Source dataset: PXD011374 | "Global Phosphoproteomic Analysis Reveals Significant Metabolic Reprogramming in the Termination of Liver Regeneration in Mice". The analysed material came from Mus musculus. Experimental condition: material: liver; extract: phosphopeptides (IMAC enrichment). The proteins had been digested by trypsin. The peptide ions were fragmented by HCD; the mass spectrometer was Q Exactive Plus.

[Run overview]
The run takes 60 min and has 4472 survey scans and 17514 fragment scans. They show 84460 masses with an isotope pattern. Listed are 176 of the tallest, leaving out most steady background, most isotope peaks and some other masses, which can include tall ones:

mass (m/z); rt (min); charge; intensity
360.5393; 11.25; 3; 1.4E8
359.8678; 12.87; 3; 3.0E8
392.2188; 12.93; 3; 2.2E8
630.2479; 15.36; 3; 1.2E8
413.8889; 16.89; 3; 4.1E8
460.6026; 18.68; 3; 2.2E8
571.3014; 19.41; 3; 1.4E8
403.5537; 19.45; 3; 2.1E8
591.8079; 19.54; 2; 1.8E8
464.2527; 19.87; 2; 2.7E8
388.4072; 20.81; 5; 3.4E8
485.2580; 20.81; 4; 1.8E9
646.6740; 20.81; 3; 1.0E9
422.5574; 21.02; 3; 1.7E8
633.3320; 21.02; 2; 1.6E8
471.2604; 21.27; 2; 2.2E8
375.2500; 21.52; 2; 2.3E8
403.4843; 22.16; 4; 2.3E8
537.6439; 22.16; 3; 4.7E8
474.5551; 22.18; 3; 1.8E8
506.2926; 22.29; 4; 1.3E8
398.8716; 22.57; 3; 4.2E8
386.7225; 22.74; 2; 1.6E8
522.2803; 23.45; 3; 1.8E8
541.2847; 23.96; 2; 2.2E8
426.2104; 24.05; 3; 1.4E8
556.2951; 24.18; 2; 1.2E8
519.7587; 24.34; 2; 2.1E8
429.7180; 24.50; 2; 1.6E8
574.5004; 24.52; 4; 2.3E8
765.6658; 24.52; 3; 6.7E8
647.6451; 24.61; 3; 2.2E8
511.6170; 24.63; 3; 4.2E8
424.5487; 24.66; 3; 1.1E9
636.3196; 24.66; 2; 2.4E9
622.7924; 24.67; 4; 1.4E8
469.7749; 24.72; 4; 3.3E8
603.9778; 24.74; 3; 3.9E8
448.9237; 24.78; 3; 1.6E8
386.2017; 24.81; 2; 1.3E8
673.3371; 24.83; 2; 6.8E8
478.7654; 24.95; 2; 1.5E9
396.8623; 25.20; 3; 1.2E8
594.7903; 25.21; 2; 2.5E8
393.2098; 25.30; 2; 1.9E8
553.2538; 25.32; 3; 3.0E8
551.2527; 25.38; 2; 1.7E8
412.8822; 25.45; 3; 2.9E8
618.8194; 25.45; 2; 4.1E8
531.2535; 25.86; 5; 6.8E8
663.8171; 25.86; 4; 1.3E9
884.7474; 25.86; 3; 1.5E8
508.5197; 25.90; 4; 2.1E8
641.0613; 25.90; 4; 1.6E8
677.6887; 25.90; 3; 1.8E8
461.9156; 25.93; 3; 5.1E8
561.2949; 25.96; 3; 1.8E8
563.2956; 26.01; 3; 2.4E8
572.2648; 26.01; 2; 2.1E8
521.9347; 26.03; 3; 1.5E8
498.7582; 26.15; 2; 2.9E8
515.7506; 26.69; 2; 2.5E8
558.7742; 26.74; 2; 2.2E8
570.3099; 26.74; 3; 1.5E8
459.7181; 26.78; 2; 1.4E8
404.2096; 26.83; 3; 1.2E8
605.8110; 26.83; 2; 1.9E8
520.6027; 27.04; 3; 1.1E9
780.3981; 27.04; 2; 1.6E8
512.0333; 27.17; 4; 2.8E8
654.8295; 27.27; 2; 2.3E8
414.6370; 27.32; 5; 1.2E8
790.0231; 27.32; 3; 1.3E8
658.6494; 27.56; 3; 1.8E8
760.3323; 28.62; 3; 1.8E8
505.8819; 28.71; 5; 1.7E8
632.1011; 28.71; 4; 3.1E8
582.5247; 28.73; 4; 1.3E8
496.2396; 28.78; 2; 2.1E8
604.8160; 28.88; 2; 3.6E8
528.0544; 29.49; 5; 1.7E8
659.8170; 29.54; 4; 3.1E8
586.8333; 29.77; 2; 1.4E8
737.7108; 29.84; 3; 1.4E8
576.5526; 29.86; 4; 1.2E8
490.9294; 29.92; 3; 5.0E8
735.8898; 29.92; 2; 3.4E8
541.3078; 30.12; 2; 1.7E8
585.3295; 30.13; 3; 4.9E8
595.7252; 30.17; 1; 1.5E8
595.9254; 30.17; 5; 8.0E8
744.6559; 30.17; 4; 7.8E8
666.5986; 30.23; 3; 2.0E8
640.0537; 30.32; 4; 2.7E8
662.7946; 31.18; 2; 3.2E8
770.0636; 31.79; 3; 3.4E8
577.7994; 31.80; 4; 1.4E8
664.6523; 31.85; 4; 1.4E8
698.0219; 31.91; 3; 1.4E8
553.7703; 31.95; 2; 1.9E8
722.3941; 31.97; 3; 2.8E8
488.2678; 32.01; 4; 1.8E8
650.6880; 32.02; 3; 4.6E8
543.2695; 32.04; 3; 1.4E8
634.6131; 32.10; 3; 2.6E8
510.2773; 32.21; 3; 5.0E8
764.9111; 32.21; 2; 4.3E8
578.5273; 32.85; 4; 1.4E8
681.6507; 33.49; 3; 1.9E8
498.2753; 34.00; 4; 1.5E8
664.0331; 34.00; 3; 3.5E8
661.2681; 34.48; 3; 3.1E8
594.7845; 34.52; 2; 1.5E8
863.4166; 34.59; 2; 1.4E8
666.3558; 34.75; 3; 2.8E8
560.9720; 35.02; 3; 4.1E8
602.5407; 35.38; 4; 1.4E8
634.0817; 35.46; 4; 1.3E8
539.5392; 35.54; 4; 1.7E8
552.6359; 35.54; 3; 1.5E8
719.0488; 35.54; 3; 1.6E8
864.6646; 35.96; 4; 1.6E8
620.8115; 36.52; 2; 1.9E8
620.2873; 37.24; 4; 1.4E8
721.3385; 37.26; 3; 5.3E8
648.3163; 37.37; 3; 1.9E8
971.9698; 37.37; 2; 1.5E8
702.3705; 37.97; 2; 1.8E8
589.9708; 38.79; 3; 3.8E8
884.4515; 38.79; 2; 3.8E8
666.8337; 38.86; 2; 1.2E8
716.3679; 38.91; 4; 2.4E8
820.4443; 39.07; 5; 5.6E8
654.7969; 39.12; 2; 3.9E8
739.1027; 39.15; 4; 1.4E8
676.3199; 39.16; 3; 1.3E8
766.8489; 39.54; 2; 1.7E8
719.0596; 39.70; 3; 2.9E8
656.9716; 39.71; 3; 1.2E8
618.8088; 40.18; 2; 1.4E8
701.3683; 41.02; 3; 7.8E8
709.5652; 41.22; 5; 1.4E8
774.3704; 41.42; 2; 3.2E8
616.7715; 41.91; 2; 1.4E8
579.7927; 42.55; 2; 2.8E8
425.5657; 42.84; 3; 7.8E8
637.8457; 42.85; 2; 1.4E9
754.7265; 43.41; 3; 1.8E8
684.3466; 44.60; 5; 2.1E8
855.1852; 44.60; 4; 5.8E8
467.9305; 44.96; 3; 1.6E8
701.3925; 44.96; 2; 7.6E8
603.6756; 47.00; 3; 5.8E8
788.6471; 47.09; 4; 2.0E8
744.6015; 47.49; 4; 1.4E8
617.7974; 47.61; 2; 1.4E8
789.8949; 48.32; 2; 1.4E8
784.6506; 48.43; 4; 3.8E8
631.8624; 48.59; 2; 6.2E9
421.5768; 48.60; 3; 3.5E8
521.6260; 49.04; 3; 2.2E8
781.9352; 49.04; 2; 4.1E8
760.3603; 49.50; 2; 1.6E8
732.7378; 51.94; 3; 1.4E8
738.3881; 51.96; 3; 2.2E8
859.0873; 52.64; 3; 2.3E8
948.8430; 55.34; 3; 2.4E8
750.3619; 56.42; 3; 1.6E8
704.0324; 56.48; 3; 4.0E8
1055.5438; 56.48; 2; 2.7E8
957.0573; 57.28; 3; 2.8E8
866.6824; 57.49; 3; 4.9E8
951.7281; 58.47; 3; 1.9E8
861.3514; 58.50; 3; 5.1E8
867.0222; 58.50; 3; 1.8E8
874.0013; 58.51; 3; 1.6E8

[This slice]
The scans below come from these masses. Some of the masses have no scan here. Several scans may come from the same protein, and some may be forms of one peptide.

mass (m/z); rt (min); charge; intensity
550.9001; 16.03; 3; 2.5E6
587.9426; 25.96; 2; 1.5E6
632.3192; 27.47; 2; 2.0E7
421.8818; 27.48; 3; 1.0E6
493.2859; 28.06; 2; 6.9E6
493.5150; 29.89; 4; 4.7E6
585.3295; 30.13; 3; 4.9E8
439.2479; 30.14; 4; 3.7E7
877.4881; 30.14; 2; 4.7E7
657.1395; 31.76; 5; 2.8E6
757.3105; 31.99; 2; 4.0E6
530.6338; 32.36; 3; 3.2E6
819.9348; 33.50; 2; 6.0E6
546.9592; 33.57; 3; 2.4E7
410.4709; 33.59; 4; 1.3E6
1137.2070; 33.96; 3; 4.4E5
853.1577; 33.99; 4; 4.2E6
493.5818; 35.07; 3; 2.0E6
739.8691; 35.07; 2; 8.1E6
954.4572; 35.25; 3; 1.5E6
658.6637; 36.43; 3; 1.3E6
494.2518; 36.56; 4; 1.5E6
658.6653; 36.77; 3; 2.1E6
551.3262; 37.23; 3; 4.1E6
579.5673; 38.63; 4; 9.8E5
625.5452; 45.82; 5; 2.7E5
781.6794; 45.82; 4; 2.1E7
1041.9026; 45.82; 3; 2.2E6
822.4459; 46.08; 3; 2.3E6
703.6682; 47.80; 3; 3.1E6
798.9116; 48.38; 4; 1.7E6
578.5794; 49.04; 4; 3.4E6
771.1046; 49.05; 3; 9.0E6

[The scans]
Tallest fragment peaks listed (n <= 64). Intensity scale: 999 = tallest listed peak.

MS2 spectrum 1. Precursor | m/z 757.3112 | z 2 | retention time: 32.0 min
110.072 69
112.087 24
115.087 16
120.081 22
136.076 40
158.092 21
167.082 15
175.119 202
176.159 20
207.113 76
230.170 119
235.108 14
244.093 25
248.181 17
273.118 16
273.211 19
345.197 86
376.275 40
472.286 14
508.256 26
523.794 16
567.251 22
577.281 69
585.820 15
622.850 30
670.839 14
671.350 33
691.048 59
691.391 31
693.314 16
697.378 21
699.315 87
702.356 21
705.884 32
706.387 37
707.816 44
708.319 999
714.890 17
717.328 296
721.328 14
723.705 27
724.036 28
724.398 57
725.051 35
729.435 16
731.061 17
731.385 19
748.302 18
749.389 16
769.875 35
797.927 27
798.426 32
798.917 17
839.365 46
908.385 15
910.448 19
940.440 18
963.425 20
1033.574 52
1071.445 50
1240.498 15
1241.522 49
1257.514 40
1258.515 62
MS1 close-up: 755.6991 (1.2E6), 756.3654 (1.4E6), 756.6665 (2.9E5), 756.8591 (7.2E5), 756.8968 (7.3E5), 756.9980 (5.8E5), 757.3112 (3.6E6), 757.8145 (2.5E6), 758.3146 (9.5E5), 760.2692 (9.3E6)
Labelled peaks:
- y1 +R, 175.119
- y5, 567.251
- y8 +GSQ, 839.365
- b1 +(+229.16)-D, 345.197
- b2 +Y, 508.256
- y1-17, 158.092
- y2-17, 273.118
- y9-98, 908.385
- y10-98, 1071.445
- b3-98, 577.281
- b10-98, 1241.522
- parent-98^2+, 708.319
- parent-18^2+, 748.302
- imm. R-17, 112.087
- imm. Y, 136.076
- cleaved tag, 230.170
Potential peptides:
1. (+229.16)-DYS(+79.97)GSQGGYDR (99%)
Protein: RNA-binding protein 3 (Rbm3, O89086)

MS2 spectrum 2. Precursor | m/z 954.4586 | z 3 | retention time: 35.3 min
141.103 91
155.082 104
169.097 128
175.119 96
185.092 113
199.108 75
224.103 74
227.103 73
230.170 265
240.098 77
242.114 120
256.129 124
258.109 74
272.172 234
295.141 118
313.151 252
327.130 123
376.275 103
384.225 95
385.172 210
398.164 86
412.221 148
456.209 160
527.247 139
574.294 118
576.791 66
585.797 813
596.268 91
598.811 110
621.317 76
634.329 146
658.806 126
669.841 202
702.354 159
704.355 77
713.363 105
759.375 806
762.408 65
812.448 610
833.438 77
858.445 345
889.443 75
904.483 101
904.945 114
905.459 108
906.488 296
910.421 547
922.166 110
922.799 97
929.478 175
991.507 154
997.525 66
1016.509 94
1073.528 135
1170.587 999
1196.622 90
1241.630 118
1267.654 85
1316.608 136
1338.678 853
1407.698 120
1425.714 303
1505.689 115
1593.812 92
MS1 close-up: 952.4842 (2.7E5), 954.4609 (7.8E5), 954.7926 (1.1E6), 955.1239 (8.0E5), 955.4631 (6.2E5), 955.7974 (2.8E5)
Labelled peaks:
- y1 +R, 175.119
- y2 +P, 272.172
- y5 +SSQ, 574.294
- y7 +GA, 702.354
- y8 +G, 759.375
- y9 +V, 858.445
- y10 +A, 929.478
- y11 +S, 1016.509
- y12 +G, 1073.528
- y13 +P, 1170.587
- y13^2+, 585.797
- y14 +A, 1241.630
- y14^2+, 621.317
- y15 +P, 1338.678
- y15^2+, 669.841
- y16 +S, 1425.714
- y16^2+, 713.363
- b3 +(+42.01)-ASG, 258.109
- b7, 910.421
- y13-18^2+, 576.791
- y16-18, 1407.698
- y16-18^2+, 704.355
- b3-18, 240.098
- b4-98, 327.130
- b5-98, 398.164
- b7-98, 812.448
- b11-98, 1196.622
- b11-98^2+, 598.811
- b12-98, 1267.654
- b12-98^2+, 634.329
- b14-18, 1505.689
- b16-98, 1593.812
- int. PA-28, 141.103
- int. PG, 155.082
- int. PA, 169.097
- int. SP, 185.092
- int. PT, 199.108
- int. PGS-18, 224.103
- int. PGS, 242.114
- int. PTG, 256.129
- int. SQP-18, 295.141
- int. SQP, 313.151
- int. PTGE, 385.172
- int. PGSAV, 412.221
- int. PTGEA, 456.209
- int. PTGEAA, 527.247
- cleaved tag, 230.170
Potential peptides:
1. (+42.01)-ASGS(+79.97)AGK(+229.16)PTGEAASPAPGSAVGGASSQPR (90%)
2. (+42.01)-AS(+79.97)GSAGK(+229.16)PTGEAASPAPGSAVGGASSQPR (5%)
Protein: Talin rod domain-containing protein 1 (Tlnrd1, Q9ERE8)

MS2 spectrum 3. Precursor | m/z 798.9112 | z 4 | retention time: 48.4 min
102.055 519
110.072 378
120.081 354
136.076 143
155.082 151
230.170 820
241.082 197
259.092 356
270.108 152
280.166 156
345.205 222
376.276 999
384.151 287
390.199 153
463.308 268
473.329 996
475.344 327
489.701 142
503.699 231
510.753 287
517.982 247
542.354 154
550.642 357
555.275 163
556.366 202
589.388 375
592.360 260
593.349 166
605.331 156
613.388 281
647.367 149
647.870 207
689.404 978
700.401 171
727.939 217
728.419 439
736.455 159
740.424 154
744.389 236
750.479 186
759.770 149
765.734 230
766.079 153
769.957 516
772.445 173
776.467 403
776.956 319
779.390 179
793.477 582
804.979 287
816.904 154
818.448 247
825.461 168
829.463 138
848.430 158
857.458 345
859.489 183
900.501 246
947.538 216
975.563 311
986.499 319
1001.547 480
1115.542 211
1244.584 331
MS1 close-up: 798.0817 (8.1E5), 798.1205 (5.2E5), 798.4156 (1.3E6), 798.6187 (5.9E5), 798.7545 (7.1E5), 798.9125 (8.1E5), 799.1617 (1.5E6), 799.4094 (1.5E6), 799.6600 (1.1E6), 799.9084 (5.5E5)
Labelled peaks:
- y1 +K(+229.16), 376.276
- y2 +P, 473.329
- y10^2+, 825.461
- y10^3+, 550.642
- b3 +(+229.16)-LQA, 542.354
- b4 +A, 613.388
- b5 +D, 728.419
- b6 +E, 857.458
- b7 +E, 986.499
- b8 +E, 1115.542
- b9 +E, 1244.584
- y3-98, 556.366
- y5-98, 750.479
- y9-98^2+, 727.939
- y10-98^2+, 776.467
- y11-98^2+, 804.979
- a6, 829.463
- imm. E, 102.055
- imm. Y, 136.076
- cleaved tag, 230.170
Potential peptides:
1. (+229.16)-LQAADEEEELEGPPSYK(+229.16)PPT(+79.97)PK(+229.16) (98%)
Protein: Nectin-2 (Nectin2, P32507)

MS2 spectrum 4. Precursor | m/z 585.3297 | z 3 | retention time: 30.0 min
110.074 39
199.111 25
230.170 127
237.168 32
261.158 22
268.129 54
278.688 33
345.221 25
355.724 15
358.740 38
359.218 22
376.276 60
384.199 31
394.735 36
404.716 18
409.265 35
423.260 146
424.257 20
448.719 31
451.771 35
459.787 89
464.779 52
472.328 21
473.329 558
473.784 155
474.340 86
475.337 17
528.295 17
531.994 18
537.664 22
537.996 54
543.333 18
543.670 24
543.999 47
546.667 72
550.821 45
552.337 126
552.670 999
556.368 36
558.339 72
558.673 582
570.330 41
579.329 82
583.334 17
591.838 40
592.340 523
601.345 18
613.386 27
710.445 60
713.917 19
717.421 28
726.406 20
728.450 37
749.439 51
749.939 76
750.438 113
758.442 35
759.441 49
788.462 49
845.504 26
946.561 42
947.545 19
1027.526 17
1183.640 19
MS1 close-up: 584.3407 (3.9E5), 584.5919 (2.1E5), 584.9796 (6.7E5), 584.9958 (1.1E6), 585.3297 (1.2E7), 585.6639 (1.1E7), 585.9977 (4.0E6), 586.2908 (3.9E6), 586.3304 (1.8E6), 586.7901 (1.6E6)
Labelled peaks:
- y1 +K(+229.16), 376.276
- y2 +P, 473.329
- y2^2+, 237.168
- y5^2+ +PGT(+79.97), 404.716
- b2^2+ +(+229.16)-K(+229.16)E, 358.740
- b3^2+ +E, 423.260
- b4 +T, 946.561
- b4^2+, 473.784
- b6^2+ +PG, 550.821
- y3-98, 556.368
- y3-98^2+, 278.688
- y4-98, 613.386
- y5-98, 710.445
- y5-98^2+, 355.724
- b4-18^2+, 464.779
- b7-98^2+, 592.340
- parent-98^3+, 552.670
- parent-18^3+, 579.329
- cleaved tag, 230.170
Potential peptides:
1. (+229.16)-K(+229.16)EETPGT(+79.97)PK(+229.16) (99%)
Protein: Translocation protein SEC62 (Sec62, Q8BU14)

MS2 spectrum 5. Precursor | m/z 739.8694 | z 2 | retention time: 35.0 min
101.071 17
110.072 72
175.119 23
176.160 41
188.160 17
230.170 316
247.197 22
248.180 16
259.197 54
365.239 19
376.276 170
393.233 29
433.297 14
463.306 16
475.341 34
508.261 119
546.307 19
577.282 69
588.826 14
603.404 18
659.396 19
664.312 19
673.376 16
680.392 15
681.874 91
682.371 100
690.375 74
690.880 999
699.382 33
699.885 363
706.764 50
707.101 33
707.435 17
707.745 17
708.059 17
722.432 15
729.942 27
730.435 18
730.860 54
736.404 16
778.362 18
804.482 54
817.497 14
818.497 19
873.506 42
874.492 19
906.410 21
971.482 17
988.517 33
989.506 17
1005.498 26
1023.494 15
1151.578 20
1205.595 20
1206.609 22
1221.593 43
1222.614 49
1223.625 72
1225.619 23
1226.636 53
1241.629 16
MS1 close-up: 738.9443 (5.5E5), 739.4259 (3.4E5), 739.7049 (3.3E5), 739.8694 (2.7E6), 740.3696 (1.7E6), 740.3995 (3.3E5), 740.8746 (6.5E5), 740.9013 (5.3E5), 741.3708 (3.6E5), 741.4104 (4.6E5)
Labelled peaks:
- y1 +K(+229.16), 376.276
- y2 +V, 475.341
- y3 +Q, 603.404
- y5 +SN, 804.482
- y6 +S(+79.97), 971.482
- b1 +(+229.16)-Y, 393.233
- b2 +D, 508.261
- y6-98, 873.506
- y7-98, 988.517
- b3-98, 577.282
- b4-98, 664.312
- b5-98, 778.362
- b6-98, 906.410
- b7-98, 1005.498
- a1, 365.239
- parent-98^2+, 690.880
- parent-18^2+, 730.860
- imm. Q, 101.071
- cleaved tag, 230.170
Potential peptides:
1. (+229.16)-YDS(+79.97)SNQVK(+229.16) (98%)
Protein: Methyl-CpG-binding domain protein 3 (Mbd3, Q9Z2D8)

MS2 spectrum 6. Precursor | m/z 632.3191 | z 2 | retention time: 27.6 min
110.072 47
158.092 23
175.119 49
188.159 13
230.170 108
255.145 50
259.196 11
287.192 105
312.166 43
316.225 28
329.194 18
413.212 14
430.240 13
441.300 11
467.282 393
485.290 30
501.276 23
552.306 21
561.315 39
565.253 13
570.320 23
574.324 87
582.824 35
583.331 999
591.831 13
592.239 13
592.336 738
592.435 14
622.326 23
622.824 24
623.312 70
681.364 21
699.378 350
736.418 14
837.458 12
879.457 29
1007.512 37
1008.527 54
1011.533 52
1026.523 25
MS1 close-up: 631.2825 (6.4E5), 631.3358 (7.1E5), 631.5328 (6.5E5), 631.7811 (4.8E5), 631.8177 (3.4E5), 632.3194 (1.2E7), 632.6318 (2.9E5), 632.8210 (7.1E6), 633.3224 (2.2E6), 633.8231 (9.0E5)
Labelled peaks:
- y1 +R, 175.119
- y3 +GP, 329.194
- y4 +T, 430.240
- y5 +A, 501.276
- y7 +PT, 699.378
- b1 +(+229.16)-G, 287.192
- b3 +PT(+79.97), 565.253
- y1-17, 158.092
- y2-17, 255.145
- y3-17, 312.166
- y4-17, 413.212
- y7-18, 681.364
- y9-98, 879.457
- b3-98, 467.282
- b6-98, 736.418
- b7-98, 837.458
- a1, 259.196
- parent-98^2+, 583.331
- parent-18^2+, 623.312
- cleaved tag, 230.170
Potential peptides:
1. (+229.16)-GPT(+79.97)PTATGPR (99%)
Protein: MAP7 domain-containing protein 1 (Map7d1, A2AJI0)

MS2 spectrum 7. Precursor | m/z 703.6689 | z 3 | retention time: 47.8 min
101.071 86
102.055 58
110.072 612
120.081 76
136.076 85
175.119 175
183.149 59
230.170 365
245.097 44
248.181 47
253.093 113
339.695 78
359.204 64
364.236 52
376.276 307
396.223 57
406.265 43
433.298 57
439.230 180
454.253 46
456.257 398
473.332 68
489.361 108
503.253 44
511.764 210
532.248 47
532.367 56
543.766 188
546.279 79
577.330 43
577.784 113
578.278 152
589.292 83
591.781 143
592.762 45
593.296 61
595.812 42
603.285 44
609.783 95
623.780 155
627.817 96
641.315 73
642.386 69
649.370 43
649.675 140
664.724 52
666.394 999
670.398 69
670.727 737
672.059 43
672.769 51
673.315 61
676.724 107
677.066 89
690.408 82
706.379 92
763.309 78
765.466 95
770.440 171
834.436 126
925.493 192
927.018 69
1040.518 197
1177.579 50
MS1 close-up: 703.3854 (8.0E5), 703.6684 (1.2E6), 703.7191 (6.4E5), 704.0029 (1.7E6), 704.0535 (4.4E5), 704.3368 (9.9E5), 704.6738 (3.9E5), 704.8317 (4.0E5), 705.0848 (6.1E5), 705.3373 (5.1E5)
Labelled peaks:
- y1 +R, 175.119
- y3 +PS, 359.204
- y4 +P, 456.257
- y6 +PL, 666.394
- y7 +V, 765.466
- y8 +C(+57.02), 925.493
- y9 +D, 1040.518
- y10 +H, 1177.579
- y10^2+, 589.292
- b8^2+, 672.769
- y4-17, 439.230
- y6-17, 649.370
- b3-98, 593.296
- b4-98, 706.379
- b5-98, 834.436
- b7-98^2+, 543.766
- b8-98^2+, 623.780
- b9-98^2+, 673.315
- int. HD, 253.093
- imm. Q, 101.071
- imm. H, 110.072
- imm. F, 120.081
- cleaved tag, 230.170
Potential peptides:
1. (+229.16)-M(+15.99)FS(+79.97)LQHDC(+57.02)VPLPPSR (99%)
Protein: Receptor-interacting serine/threonine-protein kinase 1 (Ripk1, Q60855)

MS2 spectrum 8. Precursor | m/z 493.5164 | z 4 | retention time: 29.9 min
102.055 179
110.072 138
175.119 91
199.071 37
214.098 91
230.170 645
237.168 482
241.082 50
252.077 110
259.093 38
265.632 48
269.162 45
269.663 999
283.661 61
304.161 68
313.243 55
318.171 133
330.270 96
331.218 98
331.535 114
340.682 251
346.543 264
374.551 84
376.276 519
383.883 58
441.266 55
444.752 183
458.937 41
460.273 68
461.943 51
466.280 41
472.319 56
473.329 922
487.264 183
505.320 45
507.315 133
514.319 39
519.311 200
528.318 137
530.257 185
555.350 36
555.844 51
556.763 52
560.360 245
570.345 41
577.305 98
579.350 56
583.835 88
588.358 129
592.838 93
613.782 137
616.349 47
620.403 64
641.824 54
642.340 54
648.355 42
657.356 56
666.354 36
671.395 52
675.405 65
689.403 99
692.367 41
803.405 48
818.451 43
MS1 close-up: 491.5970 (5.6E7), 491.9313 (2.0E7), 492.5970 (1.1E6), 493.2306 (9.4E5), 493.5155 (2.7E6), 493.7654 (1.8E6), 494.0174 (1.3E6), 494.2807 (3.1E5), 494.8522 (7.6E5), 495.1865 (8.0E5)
Labelled peaks:
- y1 +K(+229.16), 376.276
- y2 +P, 473.329
- y2^2+, 237.168
- y3 +S, 560.360
- y4 +E, 689.403
- y5 +E, 818.451
- y6^2+ +K(+229.16), 588.358
- b1 +(+229.16)-T, 331.218
- b6^2+, 577.305
- b7^2+ +E, 641.824
- y4-18, 671.395
- y6-18^2+, 579.350
- b6-98^2+, 528.318
- b7-98^2+, 592.838
- b8-98^2+, 657.356
- int. K(+229.16)EE, 616.349
- imm. E, 102.055
- cleaved tag, 230.170
Potential peptides:
1. (+229.16)-TSS(+79.97)PNK(+229.16)EESPK(+229.16) (75%)
2. (+229.16)-TS(+79.97)SPNK(+229.16)EESPK(+229.16) (25%)
Protein: Poly(A) polymerase alpha (Papola, Q61183)

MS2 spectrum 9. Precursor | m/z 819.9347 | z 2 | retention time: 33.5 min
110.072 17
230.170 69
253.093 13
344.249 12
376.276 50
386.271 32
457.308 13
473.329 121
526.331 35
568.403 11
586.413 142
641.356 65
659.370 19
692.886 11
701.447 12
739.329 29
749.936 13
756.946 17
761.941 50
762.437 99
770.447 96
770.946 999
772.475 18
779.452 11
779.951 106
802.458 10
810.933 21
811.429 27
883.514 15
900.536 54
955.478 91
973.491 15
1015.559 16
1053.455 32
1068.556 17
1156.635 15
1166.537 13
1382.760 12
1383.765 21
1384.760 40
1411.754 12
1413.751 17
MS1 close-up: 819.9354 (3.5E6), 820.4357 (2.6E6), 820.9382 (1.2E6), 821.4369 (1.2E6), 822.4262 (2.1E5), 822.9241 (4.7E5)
Labelled peaks:
- y1 +K(+229.16), 376.276
- y2 +P, 473.329
- y3 +L, 586.413
- y4 +D, 701.447
- y5 +A, 772.475
- y6 +Q, 900.536
- y7 +D, 1015.559
- b1 +(+229.16)-R, 386.271
- b2 +A, 457.308
- b4 +S(+79.97)D, 739.329
- b7 +QAD, 1053.455
- b8 +L, 1166.537
- y3-18, 568.403
- y6-17, 883.514
- b3-98, 526.331
- b4-98, 641.356
- b7-98, 955.478
- b8-98, 1068.556
- parent-98^2+, 770.946
- parent-18^2+, 810.933
- parent-17^2+, 811.429
- cleaved tag, 230.170
Potential peptides:
1. (+229.16)-RAS(+79.97)DQADLPK(+229.16) (99%)
Protein: Ephexin-1 (Ngef, Q8CHT1)

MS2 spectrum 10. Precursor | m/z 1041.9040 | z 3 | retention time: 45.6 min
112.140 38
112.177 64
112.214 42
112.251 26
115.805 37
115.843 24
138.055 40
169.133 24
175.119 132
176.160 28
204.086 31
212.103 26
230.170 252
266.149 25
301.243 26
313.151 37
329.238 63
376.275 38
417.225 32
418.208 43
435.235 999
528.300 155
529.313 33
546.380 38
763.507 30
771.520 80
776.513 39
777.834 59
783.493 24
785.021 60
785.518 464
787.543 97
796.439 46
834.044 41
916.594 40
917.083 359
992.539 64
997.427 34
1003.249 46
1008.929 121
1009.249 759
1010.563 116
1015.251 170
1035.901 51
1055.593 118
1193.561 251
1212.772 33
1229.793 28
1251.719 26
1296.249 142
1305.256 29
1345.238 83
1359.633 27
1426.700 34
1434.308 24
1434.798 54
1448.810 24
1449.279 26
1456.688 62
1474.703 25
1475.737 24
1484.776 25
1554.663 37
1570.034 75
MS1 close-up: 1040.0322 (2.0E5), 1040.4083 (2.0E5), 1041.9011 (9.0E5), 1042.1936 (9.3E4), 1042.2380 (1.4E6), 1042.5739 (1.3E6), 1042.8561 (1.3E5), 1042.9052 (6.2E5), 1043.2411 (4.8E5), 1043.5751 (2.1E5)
Labelled peaks:
- y1 +R, 175.119
- y3 +PY, 435.235
- y10, 1193.561
- y13 +PPS(+79.97), 1554.663
- y13^2+, 777.834
- b1 +(+229.16)-V, 329.238
- b3 +TK(+229.16), 787.543
- b7, 1212.772
- b8 +K(+229.16), 1570.034
- b8^2+, 785.518
- b9^2+ +P, 834.044
- b18^2+, 1345.238
- y3-18, 417.225
- y3-17, 418.208
- y12-98, 1359.633
- y13-98, 1456.688
- b8-18^2+, 776.513
- b11-98^2+, 917.083
- b18-98^2+, 1296.249
- a1, 301.243
- parent-98^3+, 1009.249
- parent-18^3+, 1035.901
- int. PN, 212.103
- int. PNLTK(+229.16), 783.493
- cleaved tag, 230.170
Potential peptides:
1. (+229.16)-VTK(+229.16)PNLTK(+229.16)PPS(+79.97)PVTC(+57.02)VSDPYR (90%)
Protein: Terminal uridylyltransferase 7 (Tut7, Q5BLK4)

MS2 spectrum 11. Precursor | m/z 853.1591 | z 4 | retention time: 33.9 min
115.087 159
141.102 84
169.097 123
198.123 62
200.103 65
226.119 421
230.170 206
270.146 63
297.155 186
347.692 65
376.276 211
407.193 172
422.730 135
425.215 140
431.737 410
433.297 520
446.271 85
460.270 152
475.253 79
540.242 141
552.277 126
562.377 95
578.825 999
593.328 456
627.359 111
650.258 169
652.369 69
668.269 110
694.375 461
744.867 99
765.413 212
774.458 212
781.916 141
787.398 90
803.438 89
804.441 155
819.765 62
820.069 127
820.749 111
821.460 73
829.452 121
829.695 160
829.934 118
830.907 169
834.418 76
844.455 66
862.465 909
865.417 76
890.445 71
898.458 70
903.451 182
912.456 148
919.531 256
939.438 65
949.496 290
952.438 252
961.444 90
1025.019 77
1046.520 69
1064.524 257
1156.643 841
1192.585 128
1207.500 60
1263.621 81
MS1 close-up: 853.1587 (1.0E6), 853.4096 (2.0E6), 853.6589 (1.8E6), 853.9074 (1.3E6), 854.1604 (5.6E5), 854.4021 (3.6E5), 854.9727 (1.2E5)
Labelled peaks:
- y1 +K(+229.16), 376.276
- y2 +G, 433.297
- y3 +C(+57.02), 593.328
- y4 +T, 694.375
- y4^2+, 347.692
- y5 +A, 765.413
- y6 +P, 862.465
- y6^2+, 431.737
- y7 +S, 949.496
- y7^2+, 475.253
- y8 +D, 1064.524
- y9 +Q, 1192.585
- y10 +A, 1263.621
- y12^2+ +PQ, 744.867
- b3 +(+229.16)-HER, 652.369
- b6 +PAV, 919.531
- b6^2+, 460.270
- b13^2+, 830.907
- b15^2+ +C(+57.02)T, 961.444
- y6-18, 844.455
- y6-18^2+, 422.730
- y8-18, 1046.520
- b5-17, 803.438
- b9-98, 1156.643
- b9-98^2+, 578.825
- b13-98^2+, 781.916
- b15-98^2+, 912.456
- b15-18^2+, 952.438
- b17-98^2+, 1025.019
- int. PA-28, 141.102
- int. PA, 169.097
- int. PQ-28, 198.123
- int. QA, 200.103
- int. PQ, 226.119
- int. PAT, 270.146
- int. PQA, 297.155
- int. PPPD, 407.193
- int. PQAQ, 425.215
- int. PQAQD, 540.242
- int. PPPDC(+57.02)T, 668.269
- cleaved tag, 230.170
Potential peptides:
1. (+229.16)-HERPAVPGT(+79.97)PPPDC(+57.02)TPQAQDSPATC(+57.02)GK(+229.16) (99%)
Protein: eIF-2-alpha kinase GCN2 (Eif2ak4, Q9QZ05)

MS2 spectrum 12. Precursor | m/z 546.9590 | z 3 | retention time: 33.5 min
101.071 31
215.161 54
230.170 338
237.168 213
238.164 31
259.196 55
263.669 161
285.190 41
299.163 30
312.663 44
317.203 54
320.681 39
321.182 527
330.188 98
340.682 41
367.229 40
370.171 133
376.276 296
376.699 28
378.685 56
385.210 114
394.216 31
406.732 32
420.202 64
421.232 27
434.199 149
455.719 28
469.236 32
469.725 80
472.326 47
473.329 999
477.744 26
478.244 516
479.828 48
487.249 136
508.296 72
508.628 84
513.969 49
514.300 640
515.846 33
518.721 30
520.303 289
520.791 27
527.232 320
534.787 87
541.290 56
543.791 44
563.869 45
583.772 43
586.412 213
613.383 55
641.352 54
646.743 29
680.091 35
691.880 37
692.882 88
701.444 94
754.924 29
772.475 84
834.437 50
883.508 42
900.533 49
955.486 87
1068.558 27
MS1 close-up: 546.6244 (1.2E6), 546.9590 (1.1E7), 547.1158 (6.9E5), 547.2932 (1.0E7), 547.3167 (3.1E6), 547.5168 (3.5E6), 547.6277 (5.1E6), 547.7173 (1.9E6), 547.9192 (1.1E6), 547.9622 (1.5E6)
Same neutral mass as scan 9, at another charge and at about the same time. Shared peaks include scan 9's y1, y2, y3, y4, y5 and y6.
Labelled peaks:
- y1 +K(+229.16), 376.276
- y2 +P, 473.329
- y2^2+, 237.168
- y3 +L, 586.412
- y4 +D, 701.444
- y5 +A, 772.475
- y6 +Q, 900.533
- b3^2+ +(+229.16)-RAS(+79.97), 312.663
- b4^2+ +D, 370.171
- b5^2+ +Q, 434.199
- b6^2+ +A, 469.725
- b7^2+ +D, 527.232
- b8^2+ +L, 583.772
- y6-17, 883.508
- b3-98^2+, 263.669
- b4-98, 641.352
- b4-98^2+, 321.182
- b5-98^2+, 385.210
- b7-98, 955.486
- b7-98^2+, 478.244
- b7-17^2+, 518.721
- b8-98, 1068.558
- b8-98^2+, 534.787
- parent-98^3+, 514.300
- parent-17^3+, 541.290
- imm. Q, 101.071
- cleaved tag, 230.170
Potential peptides:
1. (+229.16)-RAS(+79.97)DQADLPK(+229.16) (99%)
Protein: Ephexin-1 (Ngef, Q8CHT1)

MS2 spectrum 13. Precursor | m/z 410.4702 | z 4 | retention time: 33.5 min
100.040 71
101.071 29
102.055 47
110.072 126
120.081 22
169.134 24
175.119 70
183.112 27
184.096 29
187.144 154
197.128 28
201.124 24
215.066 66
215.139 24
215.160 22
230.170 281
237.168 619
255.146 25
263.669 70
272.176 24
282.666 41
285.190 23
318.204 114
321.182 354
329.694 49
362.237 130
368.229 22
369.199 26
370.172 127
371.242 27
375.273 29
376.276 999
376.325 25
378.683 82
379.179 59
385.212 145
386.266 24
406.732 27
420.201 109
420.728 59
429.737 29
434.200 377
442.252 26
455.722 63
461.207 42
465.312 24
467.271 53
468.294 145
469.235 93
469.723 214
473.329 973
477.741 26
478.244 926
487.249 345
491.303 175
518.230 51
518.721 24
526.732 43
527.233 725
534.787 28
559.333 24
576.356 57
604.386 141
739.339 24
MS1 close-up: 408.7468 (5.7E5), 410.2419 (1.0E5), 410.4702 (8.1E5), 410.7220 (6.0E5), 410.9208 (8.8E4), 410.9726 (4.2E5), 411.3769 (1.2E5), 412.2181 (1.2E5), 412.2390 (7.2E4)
Same neutral mass as scan 9, at another charge and at about the same time. Recurring here: that scan's b4, y1 and y2.
Labelled peaks:
- y1 +K(+229.16), 376.276
- y2 +P, 473.329
- y2^2+, 237.168
- b4, 739.339
- b4^2+, 370.172
- b5^2+ +Q, 434.200
- b6^2+ +A, 469.723
- b7^2+ +D, 527.233
- b3-98^2+, 263.669
- b4-98^2+, 321.182
- b5-98^2+, 385.212
- b6-98^2+, 420.728
- b6-17^2+, 461.207
- b7-98^2+, 478.244
- b7-18^2+, 518.230
- b7-17^2+, 518.721
- b8-98^2+, 534.787
- imm. Q, 101.071
- cleaved tag, 230.170
Potential peptides:
1. (+229.16)-RAS(+79.97)DQADLPK(+229.16) (99%)
Protein: Ephexin-1 (Ngef, Q8CHT1)

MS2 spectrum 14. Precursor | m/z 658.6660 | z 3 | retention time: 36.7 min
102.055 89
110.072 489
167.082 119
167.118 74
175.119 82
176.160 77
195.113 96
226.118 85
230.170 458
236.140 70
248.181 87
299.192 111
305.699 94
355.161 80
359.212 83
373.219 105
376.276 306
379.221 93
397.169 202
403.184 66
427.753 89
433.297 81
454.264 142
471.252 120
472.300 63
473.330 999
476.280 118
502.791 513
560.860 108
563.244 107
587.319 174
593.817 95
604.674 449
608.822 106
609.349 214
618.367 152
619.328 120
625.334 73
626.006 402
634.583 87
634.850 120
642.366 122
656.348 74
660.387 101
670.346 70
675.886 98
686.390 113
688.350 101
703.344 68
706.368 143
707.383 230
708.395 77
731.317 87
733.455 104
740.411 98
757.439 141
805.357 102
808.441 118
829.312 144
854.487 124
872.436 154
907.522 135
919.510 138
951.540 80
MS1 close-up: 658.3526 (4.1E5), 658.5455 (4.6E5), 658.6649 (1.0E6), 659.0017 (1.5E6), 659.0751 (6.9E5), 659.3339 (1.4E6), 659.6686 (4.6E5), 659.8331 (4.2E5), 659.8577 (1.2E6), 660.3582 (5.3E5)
Labelled peaks:
- y1 +K(+229.16), 376.276
- y2 +P, 473.330
- y3^2+ +H, 305.699
- y6 +PAE, 907.522
- y6^2+, 454.264
- y7^2+ +P, 502.791
- b1 +(+229.16)-E, 359.212
- b2 +L, 472.300
- b3 +M(+15.99), 619.328
- b4 +S, 706.368
- b4-64, 642.366
- b4-18, 688.350
- b6-98, 872.436
- parent-98^3+, 626.006
- imm. E, 102.055
- imm. H, 110.072
- cleaved tag, 230.170
Potential peptides:
1. (+229.16)-ELM(+15.99)SPS(+79.97)PPAEHPK(+229.16) (95%)
Protein: Proline and serine-rich protein 2 (Proser2, Q8C5R2)

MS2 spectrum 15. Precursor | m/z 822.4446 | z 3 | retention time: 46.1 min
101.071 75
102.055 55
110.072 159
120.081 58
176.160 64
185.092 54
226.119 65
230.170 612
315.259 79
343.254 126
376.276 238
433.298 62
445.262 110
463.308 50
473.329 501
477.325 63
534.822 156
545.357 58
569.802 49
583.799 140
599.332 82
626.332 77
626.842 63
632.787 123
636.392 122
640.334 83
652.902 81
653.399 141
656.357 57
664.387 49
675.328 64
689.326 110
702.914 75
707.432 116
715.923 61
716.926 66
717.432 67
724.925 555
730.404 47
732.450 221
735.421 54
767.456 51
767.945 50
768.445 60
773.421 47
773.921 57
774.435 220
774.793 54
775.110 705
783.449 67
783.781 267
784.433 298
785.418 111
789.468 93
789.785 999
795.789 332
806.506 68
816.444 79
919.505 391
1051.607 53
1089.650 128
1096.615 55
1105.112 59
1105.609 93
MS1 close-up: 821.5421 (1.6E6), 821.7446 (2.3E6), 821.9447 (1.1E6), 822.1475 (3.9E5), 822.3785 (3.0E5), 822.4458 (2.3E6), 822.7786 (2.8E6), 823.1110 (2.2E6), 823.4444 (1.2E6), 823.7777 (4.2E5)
Labelled peaks:
- y1 +K(+229.16), 376.276
- y2 +S, 463.308
- y4 +NS, 664.387
- y5 +A, 735.421
- y7 +PS, 919.505
- b1 +(+229.16)-L, 343.254
- b9^2+, 534.822
- b13^2+, 773.921
- b9-17, 1051.607
- b13-98^2+, 724.925
- a1, 315.259
- parent-98^3+, 789.785
- parent-18^3+, 816.444
- cleaved tag, 230.170
Potential peptides:
1. (+229.16)-LGGPSASLRPLTS(+79.97)PSANSSK(+229.16) (80%)
2. (+229.16)-LGGPSASLRPLT(+79.97)SPSANSSK(+229.16) (10%)
Protein: Tether containing UBX domain for GLUT4 (Aspscr1, Q8VBT9)

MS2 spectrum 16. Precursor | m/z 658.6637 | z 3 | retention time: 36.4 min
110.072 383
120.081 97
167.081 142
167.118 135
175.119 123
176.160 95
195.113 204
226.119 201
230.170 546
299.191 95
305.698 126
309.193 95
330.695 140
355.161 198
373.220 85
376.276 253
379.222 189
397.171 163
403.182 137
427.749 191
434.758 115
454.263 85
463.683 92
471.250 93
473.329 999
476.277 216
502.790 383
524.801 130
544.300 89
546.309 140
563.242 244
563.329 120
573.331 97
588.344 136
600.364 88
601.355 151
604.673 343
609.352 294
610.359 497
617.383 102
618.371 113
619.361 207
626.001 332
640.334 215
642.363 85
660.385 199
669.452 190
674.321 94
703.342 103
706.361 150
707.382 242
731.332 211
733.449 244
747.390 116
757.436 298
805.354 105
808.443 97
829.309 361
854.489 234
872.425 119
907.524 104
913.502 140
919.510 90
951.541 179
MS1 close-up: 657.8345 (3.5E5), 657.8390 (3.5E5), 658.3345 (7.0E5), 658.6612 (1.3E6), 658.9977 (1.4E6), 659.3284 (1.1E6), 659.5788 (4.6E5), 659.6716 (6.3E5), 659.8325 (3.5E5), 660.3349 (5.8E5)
The same precursor as scan 14 and at about the same time. Recurring here: that scan's b4, y1, y2, y3^2+, y6, y6^2+ and y7^2+.
Labelled peaks:
- y1 +K(+229.16), 376.276
- y2 +P, 473.329
- y3^2+ +H, 305.698
- y6 +PAE, 907.524
- y6^2+, 454.263
- y7^2+ +P, 502.790
- b4, 706.361
- b4-64, 642.363
- parent-98^3+, 626.001
- imm. H, 110.072
- cleaved tag, 230.170
Potential peptides:
1. (+229.16)-ELM(+15.99)SPS(+79.97)PPAEHPK(+229.16) (60%)
2. (+229.16)-ELM(+15.99)S(+79.97)PSPPAEHPK(+229.16) (40%)
Protein: Proline and serine-rich protein 2 (Proser2, Q8C5R2)

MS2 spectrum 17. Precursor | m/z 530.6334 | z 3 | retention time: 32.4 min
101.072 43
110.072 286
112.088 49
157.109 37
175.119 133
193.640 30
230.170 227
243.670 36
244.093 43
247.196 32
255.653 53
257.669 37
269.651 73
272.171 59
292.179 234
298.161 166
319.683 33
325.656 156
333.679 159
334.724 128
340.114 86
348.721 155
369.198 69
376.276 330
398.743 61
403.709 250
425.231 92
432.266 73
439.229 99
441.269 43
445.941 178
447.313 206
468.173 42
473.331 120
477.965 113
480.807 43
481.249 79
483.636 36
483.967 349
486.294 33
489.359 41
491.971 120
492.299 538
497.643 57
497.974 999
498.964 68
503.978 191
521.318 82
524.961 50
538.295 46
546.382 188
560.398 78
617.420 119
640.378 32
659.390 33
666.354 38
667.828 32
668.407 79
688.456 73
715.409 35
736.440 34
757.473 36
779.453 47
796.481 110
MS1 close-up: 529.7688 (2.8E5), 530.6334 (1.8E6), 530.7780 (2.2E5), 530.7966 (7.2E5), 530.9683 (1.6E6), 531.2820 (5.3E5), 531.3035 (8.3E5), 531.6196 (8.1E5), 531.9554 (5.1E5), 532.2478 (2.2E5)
Labelled peaks:
- y1 +R, 175.119
- y2 +P, 272.171
- y7, 796.481
- y7^2+, 398.743
- b1^2+ +(+229.16)-R, 193.640
- b2^2+ +Q, 257.669
- y1-18, 157.109
- y7-17, 779.453
- b3-98^2+, 292.179
- b4-98^2+, 348.721
- parent-98^3+, 497.974
- parent-17^3+, 524.961
- imm. Q, 101.072
- imm. R-17, 112.088
- cleaved tag, 230.170
Potential peptides:
1. (+229.16)-RQS(+79.97)LPASIRPR (99%)
Protein: MAP7 domain-containing protein 1 (Map7d1, A2AJI0)

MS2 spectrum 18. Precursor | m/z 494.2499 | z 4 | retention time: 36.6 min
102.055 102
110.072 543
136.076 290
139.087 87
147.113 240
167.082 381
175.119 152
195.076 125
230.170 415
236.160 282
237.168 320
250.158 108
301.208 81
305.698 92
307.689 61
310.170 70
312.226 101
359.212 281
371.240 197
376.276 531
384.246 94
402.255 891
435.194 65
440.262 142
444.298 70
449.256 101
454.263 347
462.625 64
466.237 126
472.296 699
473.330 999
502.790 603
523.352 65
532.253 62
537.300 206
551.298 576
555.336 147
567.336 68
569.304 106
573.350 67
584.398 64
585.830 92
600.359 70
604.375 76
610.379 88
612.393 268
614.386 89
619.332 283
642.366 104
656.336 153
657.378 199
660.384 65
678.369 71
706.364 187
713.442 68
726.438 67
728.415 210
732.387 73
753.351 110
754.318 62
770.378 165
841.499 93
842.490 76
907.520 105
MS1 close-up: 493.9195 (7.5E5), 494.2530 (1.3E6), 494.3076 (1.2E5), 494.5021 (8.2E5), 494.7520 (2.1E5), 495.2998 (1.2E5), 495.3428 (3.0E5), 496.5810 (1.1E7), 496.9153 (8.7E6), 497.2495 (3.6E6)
The same neutral mass as scan 14, at another charge and at about the same time. Recurring here: scan 14's b3, b4, y1, y2, y3^2+, y6, y6^2+ and y7^2+.
Labelled peaks:
- y1 +K(+229.16), 376.276
- y2 +P, 473.330
- y2^2+, 237.168
- y3^2+ +H, 305.698
- y6 +PAE, 907.520
- y6^2+, 454.263
- y7^2+ +P, 502.790
- b1 +(+229.16)-E, 359.212
- b2 +L, 472.296
- b3 +M(+15.99), 619.332
- b4 +S, 706.364
- y8-98^2+, 537.300
- y9-98^2+, 585.830
- b3-64, 555.336
- b4-64, 642.366
- a2, 444.298
- a4, 678.369
- int. PPAEH, 532.253
- imm. E, 102.055
- imm. H, 110.072
- cleaved tag, 230.170
Potential peptides:
1. (+229.16)-ELM(+15.99)SPS(+79.97)PPAEHPK(+229.16) (99%)
Protein: Proline and serine-rich protein 2 (Proser2, Q8C5R2)

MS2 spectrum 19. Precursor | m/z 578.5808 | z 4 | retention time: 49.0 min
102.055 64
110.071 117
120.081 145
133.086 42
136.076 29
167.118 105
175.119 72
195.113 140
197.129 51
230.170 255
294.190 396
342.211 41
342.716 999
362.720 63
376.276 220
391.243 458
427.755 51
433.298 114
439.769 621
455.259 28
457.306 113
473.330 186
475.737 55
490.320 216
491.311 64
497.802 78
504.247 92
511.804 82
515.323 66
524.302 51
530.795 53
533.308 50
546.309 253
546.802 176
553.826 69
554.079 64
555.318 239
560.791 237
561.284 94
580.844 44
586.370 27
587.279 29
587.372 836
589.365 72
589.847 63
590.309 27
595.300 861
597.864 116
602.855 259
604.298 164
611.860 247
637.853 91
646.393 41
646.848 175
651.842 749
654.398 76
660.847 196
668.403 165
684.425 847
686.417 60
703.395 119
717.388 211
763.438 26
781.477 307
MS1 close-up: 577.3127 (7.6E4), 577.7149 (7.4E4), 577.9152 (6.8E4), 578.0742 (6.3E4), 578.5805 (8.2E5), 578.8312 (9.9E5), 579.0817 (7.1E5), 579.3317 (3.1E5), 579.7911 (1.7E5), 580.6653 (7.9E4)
Labelled peaks:
- y1 +K(+229.16), 376.276
- y2 +G, 433.298
- y3 +G, 490.320
- y4 +P, 587.372
- y4^2+, 294.190
- y5 +P, 684.425
- y5^2+, 342.716
- y6 +P, 781.477
- y6^2+, 391.243
- y7^2+ +P, 439.769
- b2 +(+229.16)-AR, 457.306
- b7^2+, 475.737
- b8^2+ +G, 504.247
- b9^2+ +L, 560.791
- b11^2+ +SL, 660.847
- b12^2+ +L, 717.388
- b5-98^2+, 362.720
- b8-98^2+, 455.259
- b9-98^2+, 511.804
- b10-98^2+, 555.318
- b10-18^2+, 595.300
- b11-98^2+, 611.860
- b11-18^2+, 651.842
- b12-98^2+, 668.403
- int. PP-28, 167.118
- int. PP, 195.113
- cleaved tag, 230.170
Potential peptides:
1. (+229.16)-ARPTS(+79.97)AGGLSLLPPPPGGK(+229.16) (75%)
2. (+229.16)-ARPT(+79.97)SAGGLSLLPPPPGGK(+229.16) (20%)
Protein: Adaptin ear-binding coat-associated protein 2 (Necap2, Q9D1J1)

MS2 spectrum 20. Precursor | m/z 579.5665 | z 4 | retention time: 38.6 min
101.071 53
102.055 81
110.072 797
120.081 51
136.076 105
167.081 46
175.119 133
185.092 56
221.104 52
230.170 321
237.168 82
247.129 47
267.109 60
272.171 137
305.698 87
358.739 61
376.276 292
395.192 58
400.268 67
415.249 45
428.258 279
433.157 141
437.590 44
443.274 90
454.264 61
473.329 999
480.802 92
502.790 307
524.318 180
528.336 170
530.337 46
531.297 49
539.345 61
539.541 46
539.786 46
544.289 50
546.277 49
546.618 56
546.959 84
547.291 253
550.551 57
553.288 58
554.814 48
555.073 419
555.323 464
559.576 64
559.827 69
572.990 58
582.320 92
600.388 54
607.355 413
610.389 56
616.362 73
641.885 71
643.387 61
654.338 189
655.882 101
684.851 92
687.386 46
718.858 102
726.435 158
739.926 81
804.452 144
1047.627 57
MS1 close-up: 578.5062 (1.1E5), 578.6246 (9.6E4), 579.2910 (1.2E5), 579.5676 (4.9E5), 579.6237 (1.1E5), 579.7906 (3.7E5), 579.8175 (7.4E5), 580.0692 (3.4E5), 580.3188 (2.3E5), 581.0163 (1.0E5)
Against scan 14, this peptide measures about 341.26 Da heavier. Shared peaks include scan 14's y1, y2, y3^2+, y6^2+ and y7^2+. Moved by the same mass: that scan's b4 to 1047.627 (b5 here).
Labelled peaks:
- y1 +K(+229.16), 376.276
- y2 +P, 473.329
- y2^2+, 237.168
- y3 +H, 610.389
- y3^2+, 305.698
- y6^2+ +PAE, 454.264
- y7^2+ +P, 502.790
- b2^2+ +(+229.16)-K(+229.16)E, 358.739
- b4^2+ +LM, 480.802
- b5 +S, 1047.627
- b5^2+, 524.318
- b7-98^2+, 607.355
- b8-98^2+, 655.882
- b10-98^2+, 739.926
- b11-98^2+, 804.452
- parent-98^4+, 555.073
- int. SP-18, 167.081
- int. SP, 185.092
- int. EH, 267.109
- int. PPAE, 395.192
- imm. E, 102.055
- imm. H, 110.072
- cleaved tag, 230.170
- parent-98^4+ isotope, 555.323
Potential peptides:
1. (+229.16)-K(+229.16)ELMSPS(+79.97)PPAEHPK(+229.16) (99%)
Protein: Proline and serine-rich protein 2 (Proser2, Q8C5R2)

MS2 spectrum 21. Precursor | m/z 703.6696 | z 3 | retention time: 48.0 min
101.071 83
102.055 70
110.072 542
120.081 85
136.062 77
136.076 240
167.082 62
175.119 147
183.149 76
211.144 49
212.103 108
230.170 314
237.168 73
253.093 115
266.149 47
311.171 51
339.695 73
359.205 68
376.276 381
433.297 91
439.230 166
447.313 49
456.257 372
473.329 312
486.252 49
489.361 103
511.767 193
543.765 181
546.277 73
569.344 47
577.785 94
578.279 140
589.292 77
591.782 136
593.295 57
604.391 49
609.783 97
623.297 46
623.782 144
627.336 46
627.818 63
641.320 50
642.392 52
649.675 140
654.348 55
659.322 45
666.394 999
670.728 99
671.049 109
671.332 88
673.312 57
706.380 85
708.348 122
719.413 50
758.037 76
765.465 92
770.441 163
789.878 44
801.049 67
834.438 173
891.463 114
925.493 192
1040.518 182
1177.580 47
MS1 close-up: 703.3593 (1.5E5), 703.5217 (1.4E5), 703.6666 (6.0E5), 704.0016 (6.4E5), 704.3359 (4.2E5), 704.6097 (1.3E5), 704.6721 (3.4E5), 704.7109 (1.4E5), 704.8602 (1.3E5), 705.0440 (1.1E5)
Same precursor as scan 7 and at about the same time. Recurring here: scan 7's y3, y4, y6, y7, y8, y9, y10 and y10^2+.
Labelled peaks:
- y1 +R, 175.119
- y3 +PS, 359.205
- y4 +P, 456.257
- y5 +L, 569.344
- y6 +P, 666.394
- y7 +V, 765.465
- y8 +C(+57.02), 925.493
- y9 +D, 1040.518
- y10 +H, 1177.580
- y10^2+, 589.292
- y4-17, 439.230
- b3-98, 593.295
- b4-98, 706.380
- b5-98, 834.438
- b6-98^2+, 486.252
- b7-98^2+, 543.765
- b8-98^2+, 623.782
- b9-98^2+, 673.312
- int. PL-28, 183.149
- int. PL, 211.144
- int. HD, 253.093
- imm. Q, 101.071
- imm. H, 110.072
- imm. F, 120.081
- cleaved tag, 230.170
Potential peptides:
1. (+229.16)-M(+15.99)FS(+79.97)LQHDC(+57.02)VPLPPSR (99%)
Protein: Receptor-interacting serine/threonine-protein kinase 1 (Ripk1, Q60855)

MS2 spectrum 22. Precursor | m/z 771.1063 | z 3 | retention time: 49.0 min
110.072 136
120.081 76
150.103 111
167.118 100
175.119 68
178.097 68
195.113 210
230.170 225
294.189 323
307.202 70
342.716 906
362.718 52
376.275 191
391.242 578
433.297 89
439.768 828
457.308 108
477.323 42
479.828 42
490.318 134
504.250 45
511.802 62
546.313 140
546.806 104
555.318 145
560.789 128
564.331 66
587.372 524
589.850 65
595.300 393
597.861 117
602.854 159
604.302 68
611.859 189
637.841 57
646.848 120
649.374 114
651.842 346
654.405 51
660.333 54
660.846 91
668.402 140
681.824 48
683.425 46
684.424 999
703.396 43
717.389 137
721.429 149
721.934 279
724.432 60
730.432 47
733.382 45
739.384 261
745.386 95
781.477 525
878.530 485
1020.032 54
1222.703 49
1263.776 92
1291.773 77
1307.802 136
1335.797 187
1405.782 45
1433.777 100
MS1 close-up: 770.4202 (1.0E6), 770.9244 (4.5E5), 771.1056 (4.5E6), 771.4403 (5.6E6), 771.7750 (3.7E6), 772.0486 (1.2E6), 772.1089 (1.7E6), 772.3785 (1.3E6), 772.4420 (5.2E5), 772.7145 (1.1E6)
Labelled peaks:
- y1 +K(+229.16), 376.275
- y2 +G, 433.297
- y3 +G, 490.318
- y4 +P, 587.372
- y4^2+, 294.189
- y5 +P, 684.424
- y5^2+, 342.716
- y6 +P, 781.477
- y6^2+, 391.242
- y7 +P, 878.530
- y7^2+, 439.768
- b2 +(+229.16)-AR, 457.308
- b8^2+, 504.250
- b9^2+ +L, 560.789
- b10^2+ +S, 604.302
- b11^2+ +L, 660.846
- b12 +L, 1433.777
- b12^2+, 717.389
- b5-98, 724.432
- b5-98^2+, 362.718
- b9-98^2+, 511.802
- b10-98^2+, 555.318
- b10-18^2+, 595.300
- b11-98, 1222.703
- b11-98^2+, 611.859
- b11-18^2+, 651.842
- b12-98, 1335.797
- b12-98^2+, 668.402
- a12, 1405.782
- int. PP-28, 167.118
- int. PP, 195.113
- cleaved tag, 230.170
Potential peptides:
1. (+229.16)-ARPTS(+79.97)AGGLSLLPPPPGGK(+229.16) (80%)
2. (+229.16)-ARPT(+79.97)SAGGLSLLPPPPGGK(+229.16) (20%)
Protein: Adaptin ear-binding coat-associated protein 2 (Necap2, Q9D1J1)

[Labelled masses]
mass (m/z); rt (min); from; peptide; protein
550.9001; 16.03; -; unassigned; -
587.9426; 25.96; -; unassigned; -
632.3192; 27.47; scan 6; (+229.16)-GPT(+79.97)PTATGPR; Map7d1
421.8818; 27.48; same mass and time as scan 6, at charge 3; (+229.16)-GPT(+79.97)PTATGPR; Map7d1
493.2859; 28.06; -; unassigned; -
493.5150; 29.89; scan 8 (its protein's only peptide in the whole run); (+229.16)-TSS(+79.97)PNK(+229.16)EESPK(+229.16) (site uncertain); Papola (rests on one peptide)
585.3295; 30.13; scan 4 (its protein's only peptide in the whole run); (+229.16)-K(+229.16)EETPGT(+79.97)PK(+229.16); Sec62 (rests on one peptide)
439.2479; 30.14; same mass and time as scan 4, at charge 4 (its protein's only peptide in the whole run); (+229.16)-K(+229.16)EETPGT(+79.97)PK(+229.16); Sec62 (rests on one peptide)
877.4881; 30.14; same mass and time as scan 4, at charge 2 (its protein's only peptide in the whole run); (+229.16)-K(+229.16)EETPGT(+79.97)PK(+229.16); Sec62 (rests on one peptide)
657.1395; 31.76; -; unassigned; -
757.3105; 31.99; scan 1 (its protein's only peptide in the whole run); (+229.16)-DYS(+79.97)GSQGGYDR; Rbm3 (rests on one peptide)
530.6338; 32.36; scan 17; (+229.16)-RQS(+79.97)LPASIRPR; Map7d1
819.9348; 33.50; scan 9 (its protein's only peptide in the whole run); (+229.16)-RAS(+79.97)DQADLPK(+229.16); Ngef (rests on one peptide)
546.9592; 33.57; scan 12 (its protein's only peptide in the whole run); (+229.16)-RAS(+79.97)DQADLPK(+229.16); Ngef (rests on one peptide)
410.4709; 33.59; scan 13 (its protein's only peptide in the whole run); (+229.16)-RAS(+79.97)DQADLPK(+229.16); Ngef (rests on one peptide)
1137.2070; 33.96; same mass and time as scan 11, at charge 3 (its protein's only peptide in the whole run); (+229.16)-HERPAVPGT(+79.97)PPPDC(+57.02)TPQAQDSPATC(+57.02)GK(+229.16); Eif2ak4 (rests on one peptide)
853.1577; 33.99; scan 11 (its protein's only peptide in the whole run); (+229.16)-HERPAVPGT(+79.97)PPPDC(+57.02)TPQAQDSPATC(+57.02)GK(+229.16); Eif2ak4 (rests on one peptide)
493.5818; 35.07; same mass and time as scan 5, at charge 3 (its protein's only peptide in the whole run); (+229.16)-YDS(+79.97)SNQVK(+229.16); Mbd3 (rests on one peptide)
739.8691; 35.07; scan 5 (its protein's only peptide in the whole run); (+229.16)-YDS(+79.97)SNQVK(+229.16); Mbd3 (rests on one peptide)
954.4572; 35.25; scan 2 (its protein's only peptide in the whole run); (+42.01)-ASGS(+79.97)AGK(+229.16)PTGEAASPAPGSAVGGASSQPR (site uncertain); Tlnrd1 (rests on one peptide)
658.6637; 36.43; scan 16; (+229.16)-ELM(+15.99)SPS(+79.97)PPAEHPK(+229.16) (site uncertain); Proser2
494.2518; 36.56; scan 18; (+229.16)-ELM(+15.99)SPS(+79.97)PPAEHPK(+229.16); Proser2
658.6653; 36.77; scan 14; (+229.16)-ELM(+15.99)SPS(+79.97)PPAEHPK(+229.16); Proser2
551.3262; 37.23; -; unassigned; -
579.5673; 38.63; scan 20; (+229.16)-K(+229.16)ELMSPS(+79.97)PPAEHPK(+229.16); Proser2
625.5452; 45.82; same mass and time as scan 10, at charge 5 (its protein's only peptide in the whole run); (+229.16)-VTK(+229.16)PNLTK(+229.16)PPS(+79.97)PVTC(+57.02)VSDPYR; Tut7 (rests on one peptide)
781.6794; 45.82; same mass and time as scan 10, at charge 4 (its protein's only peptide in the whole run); (+229.16)-VTK(+229.16)PNLTK(+229.16)PPS(+79.97)PVTC(+57.02)VSDPYR; Tut7 (rests on one peptide)
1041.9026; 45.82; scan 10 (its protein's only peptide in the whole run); (+229.16)-VTK(+229.16)PNLTK(+229.16)PPS(+79.97)PVTC(+57.02)VSDPYR; Tut7 (rests on one peptide)
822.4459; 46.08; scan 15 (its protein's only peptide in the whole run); (+229.16)-LGGPSASLRPLTS(+79.97)PSANSSK(+229.16) (site uncertain); Aspscr1 (rests on one peptide)
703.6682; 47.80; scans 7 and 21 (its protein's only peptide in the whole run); (+229.16)-M(+15.99)FS(+79.97)LQHDC(+57.02)VPLPPSR; Ripk1 (rests on one peptide)
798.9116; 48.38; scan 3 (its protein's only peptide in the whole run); (+229.16)-LQAADEEEELEGPPSYK(+229.16)PPT(+79.97)PK(+229.16); Nectin2 (rests on one peptide)
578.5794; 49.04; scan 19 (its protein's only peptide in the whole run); (+229.16)-ARPTS(+79.97)AGGLSLLPPPPGGK(+229.16) (site uncertain); Necap2 (rests on one peptide)
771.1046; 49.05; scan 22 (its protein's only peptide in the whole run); (+229.16)-ARPTS(+79.97)AGGLSLLPPPPGGK(+229.16) (site uncertain); Necap2 (rests on one peptide)

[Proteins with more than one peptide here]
- Scans 6 and 17: 2 peptides of MAP7 domain-containing protein 1 (Map7d1, A2AJI0). These scans cover residues 97-106 and 442-452 of its 846 residues.
- Scans 14, 16, 18 and 20: 2 peptides of Proline and serine-rich protein 2 (Proser2, Q8C5R2). These scans cover residues 181-194 of its 471 residues.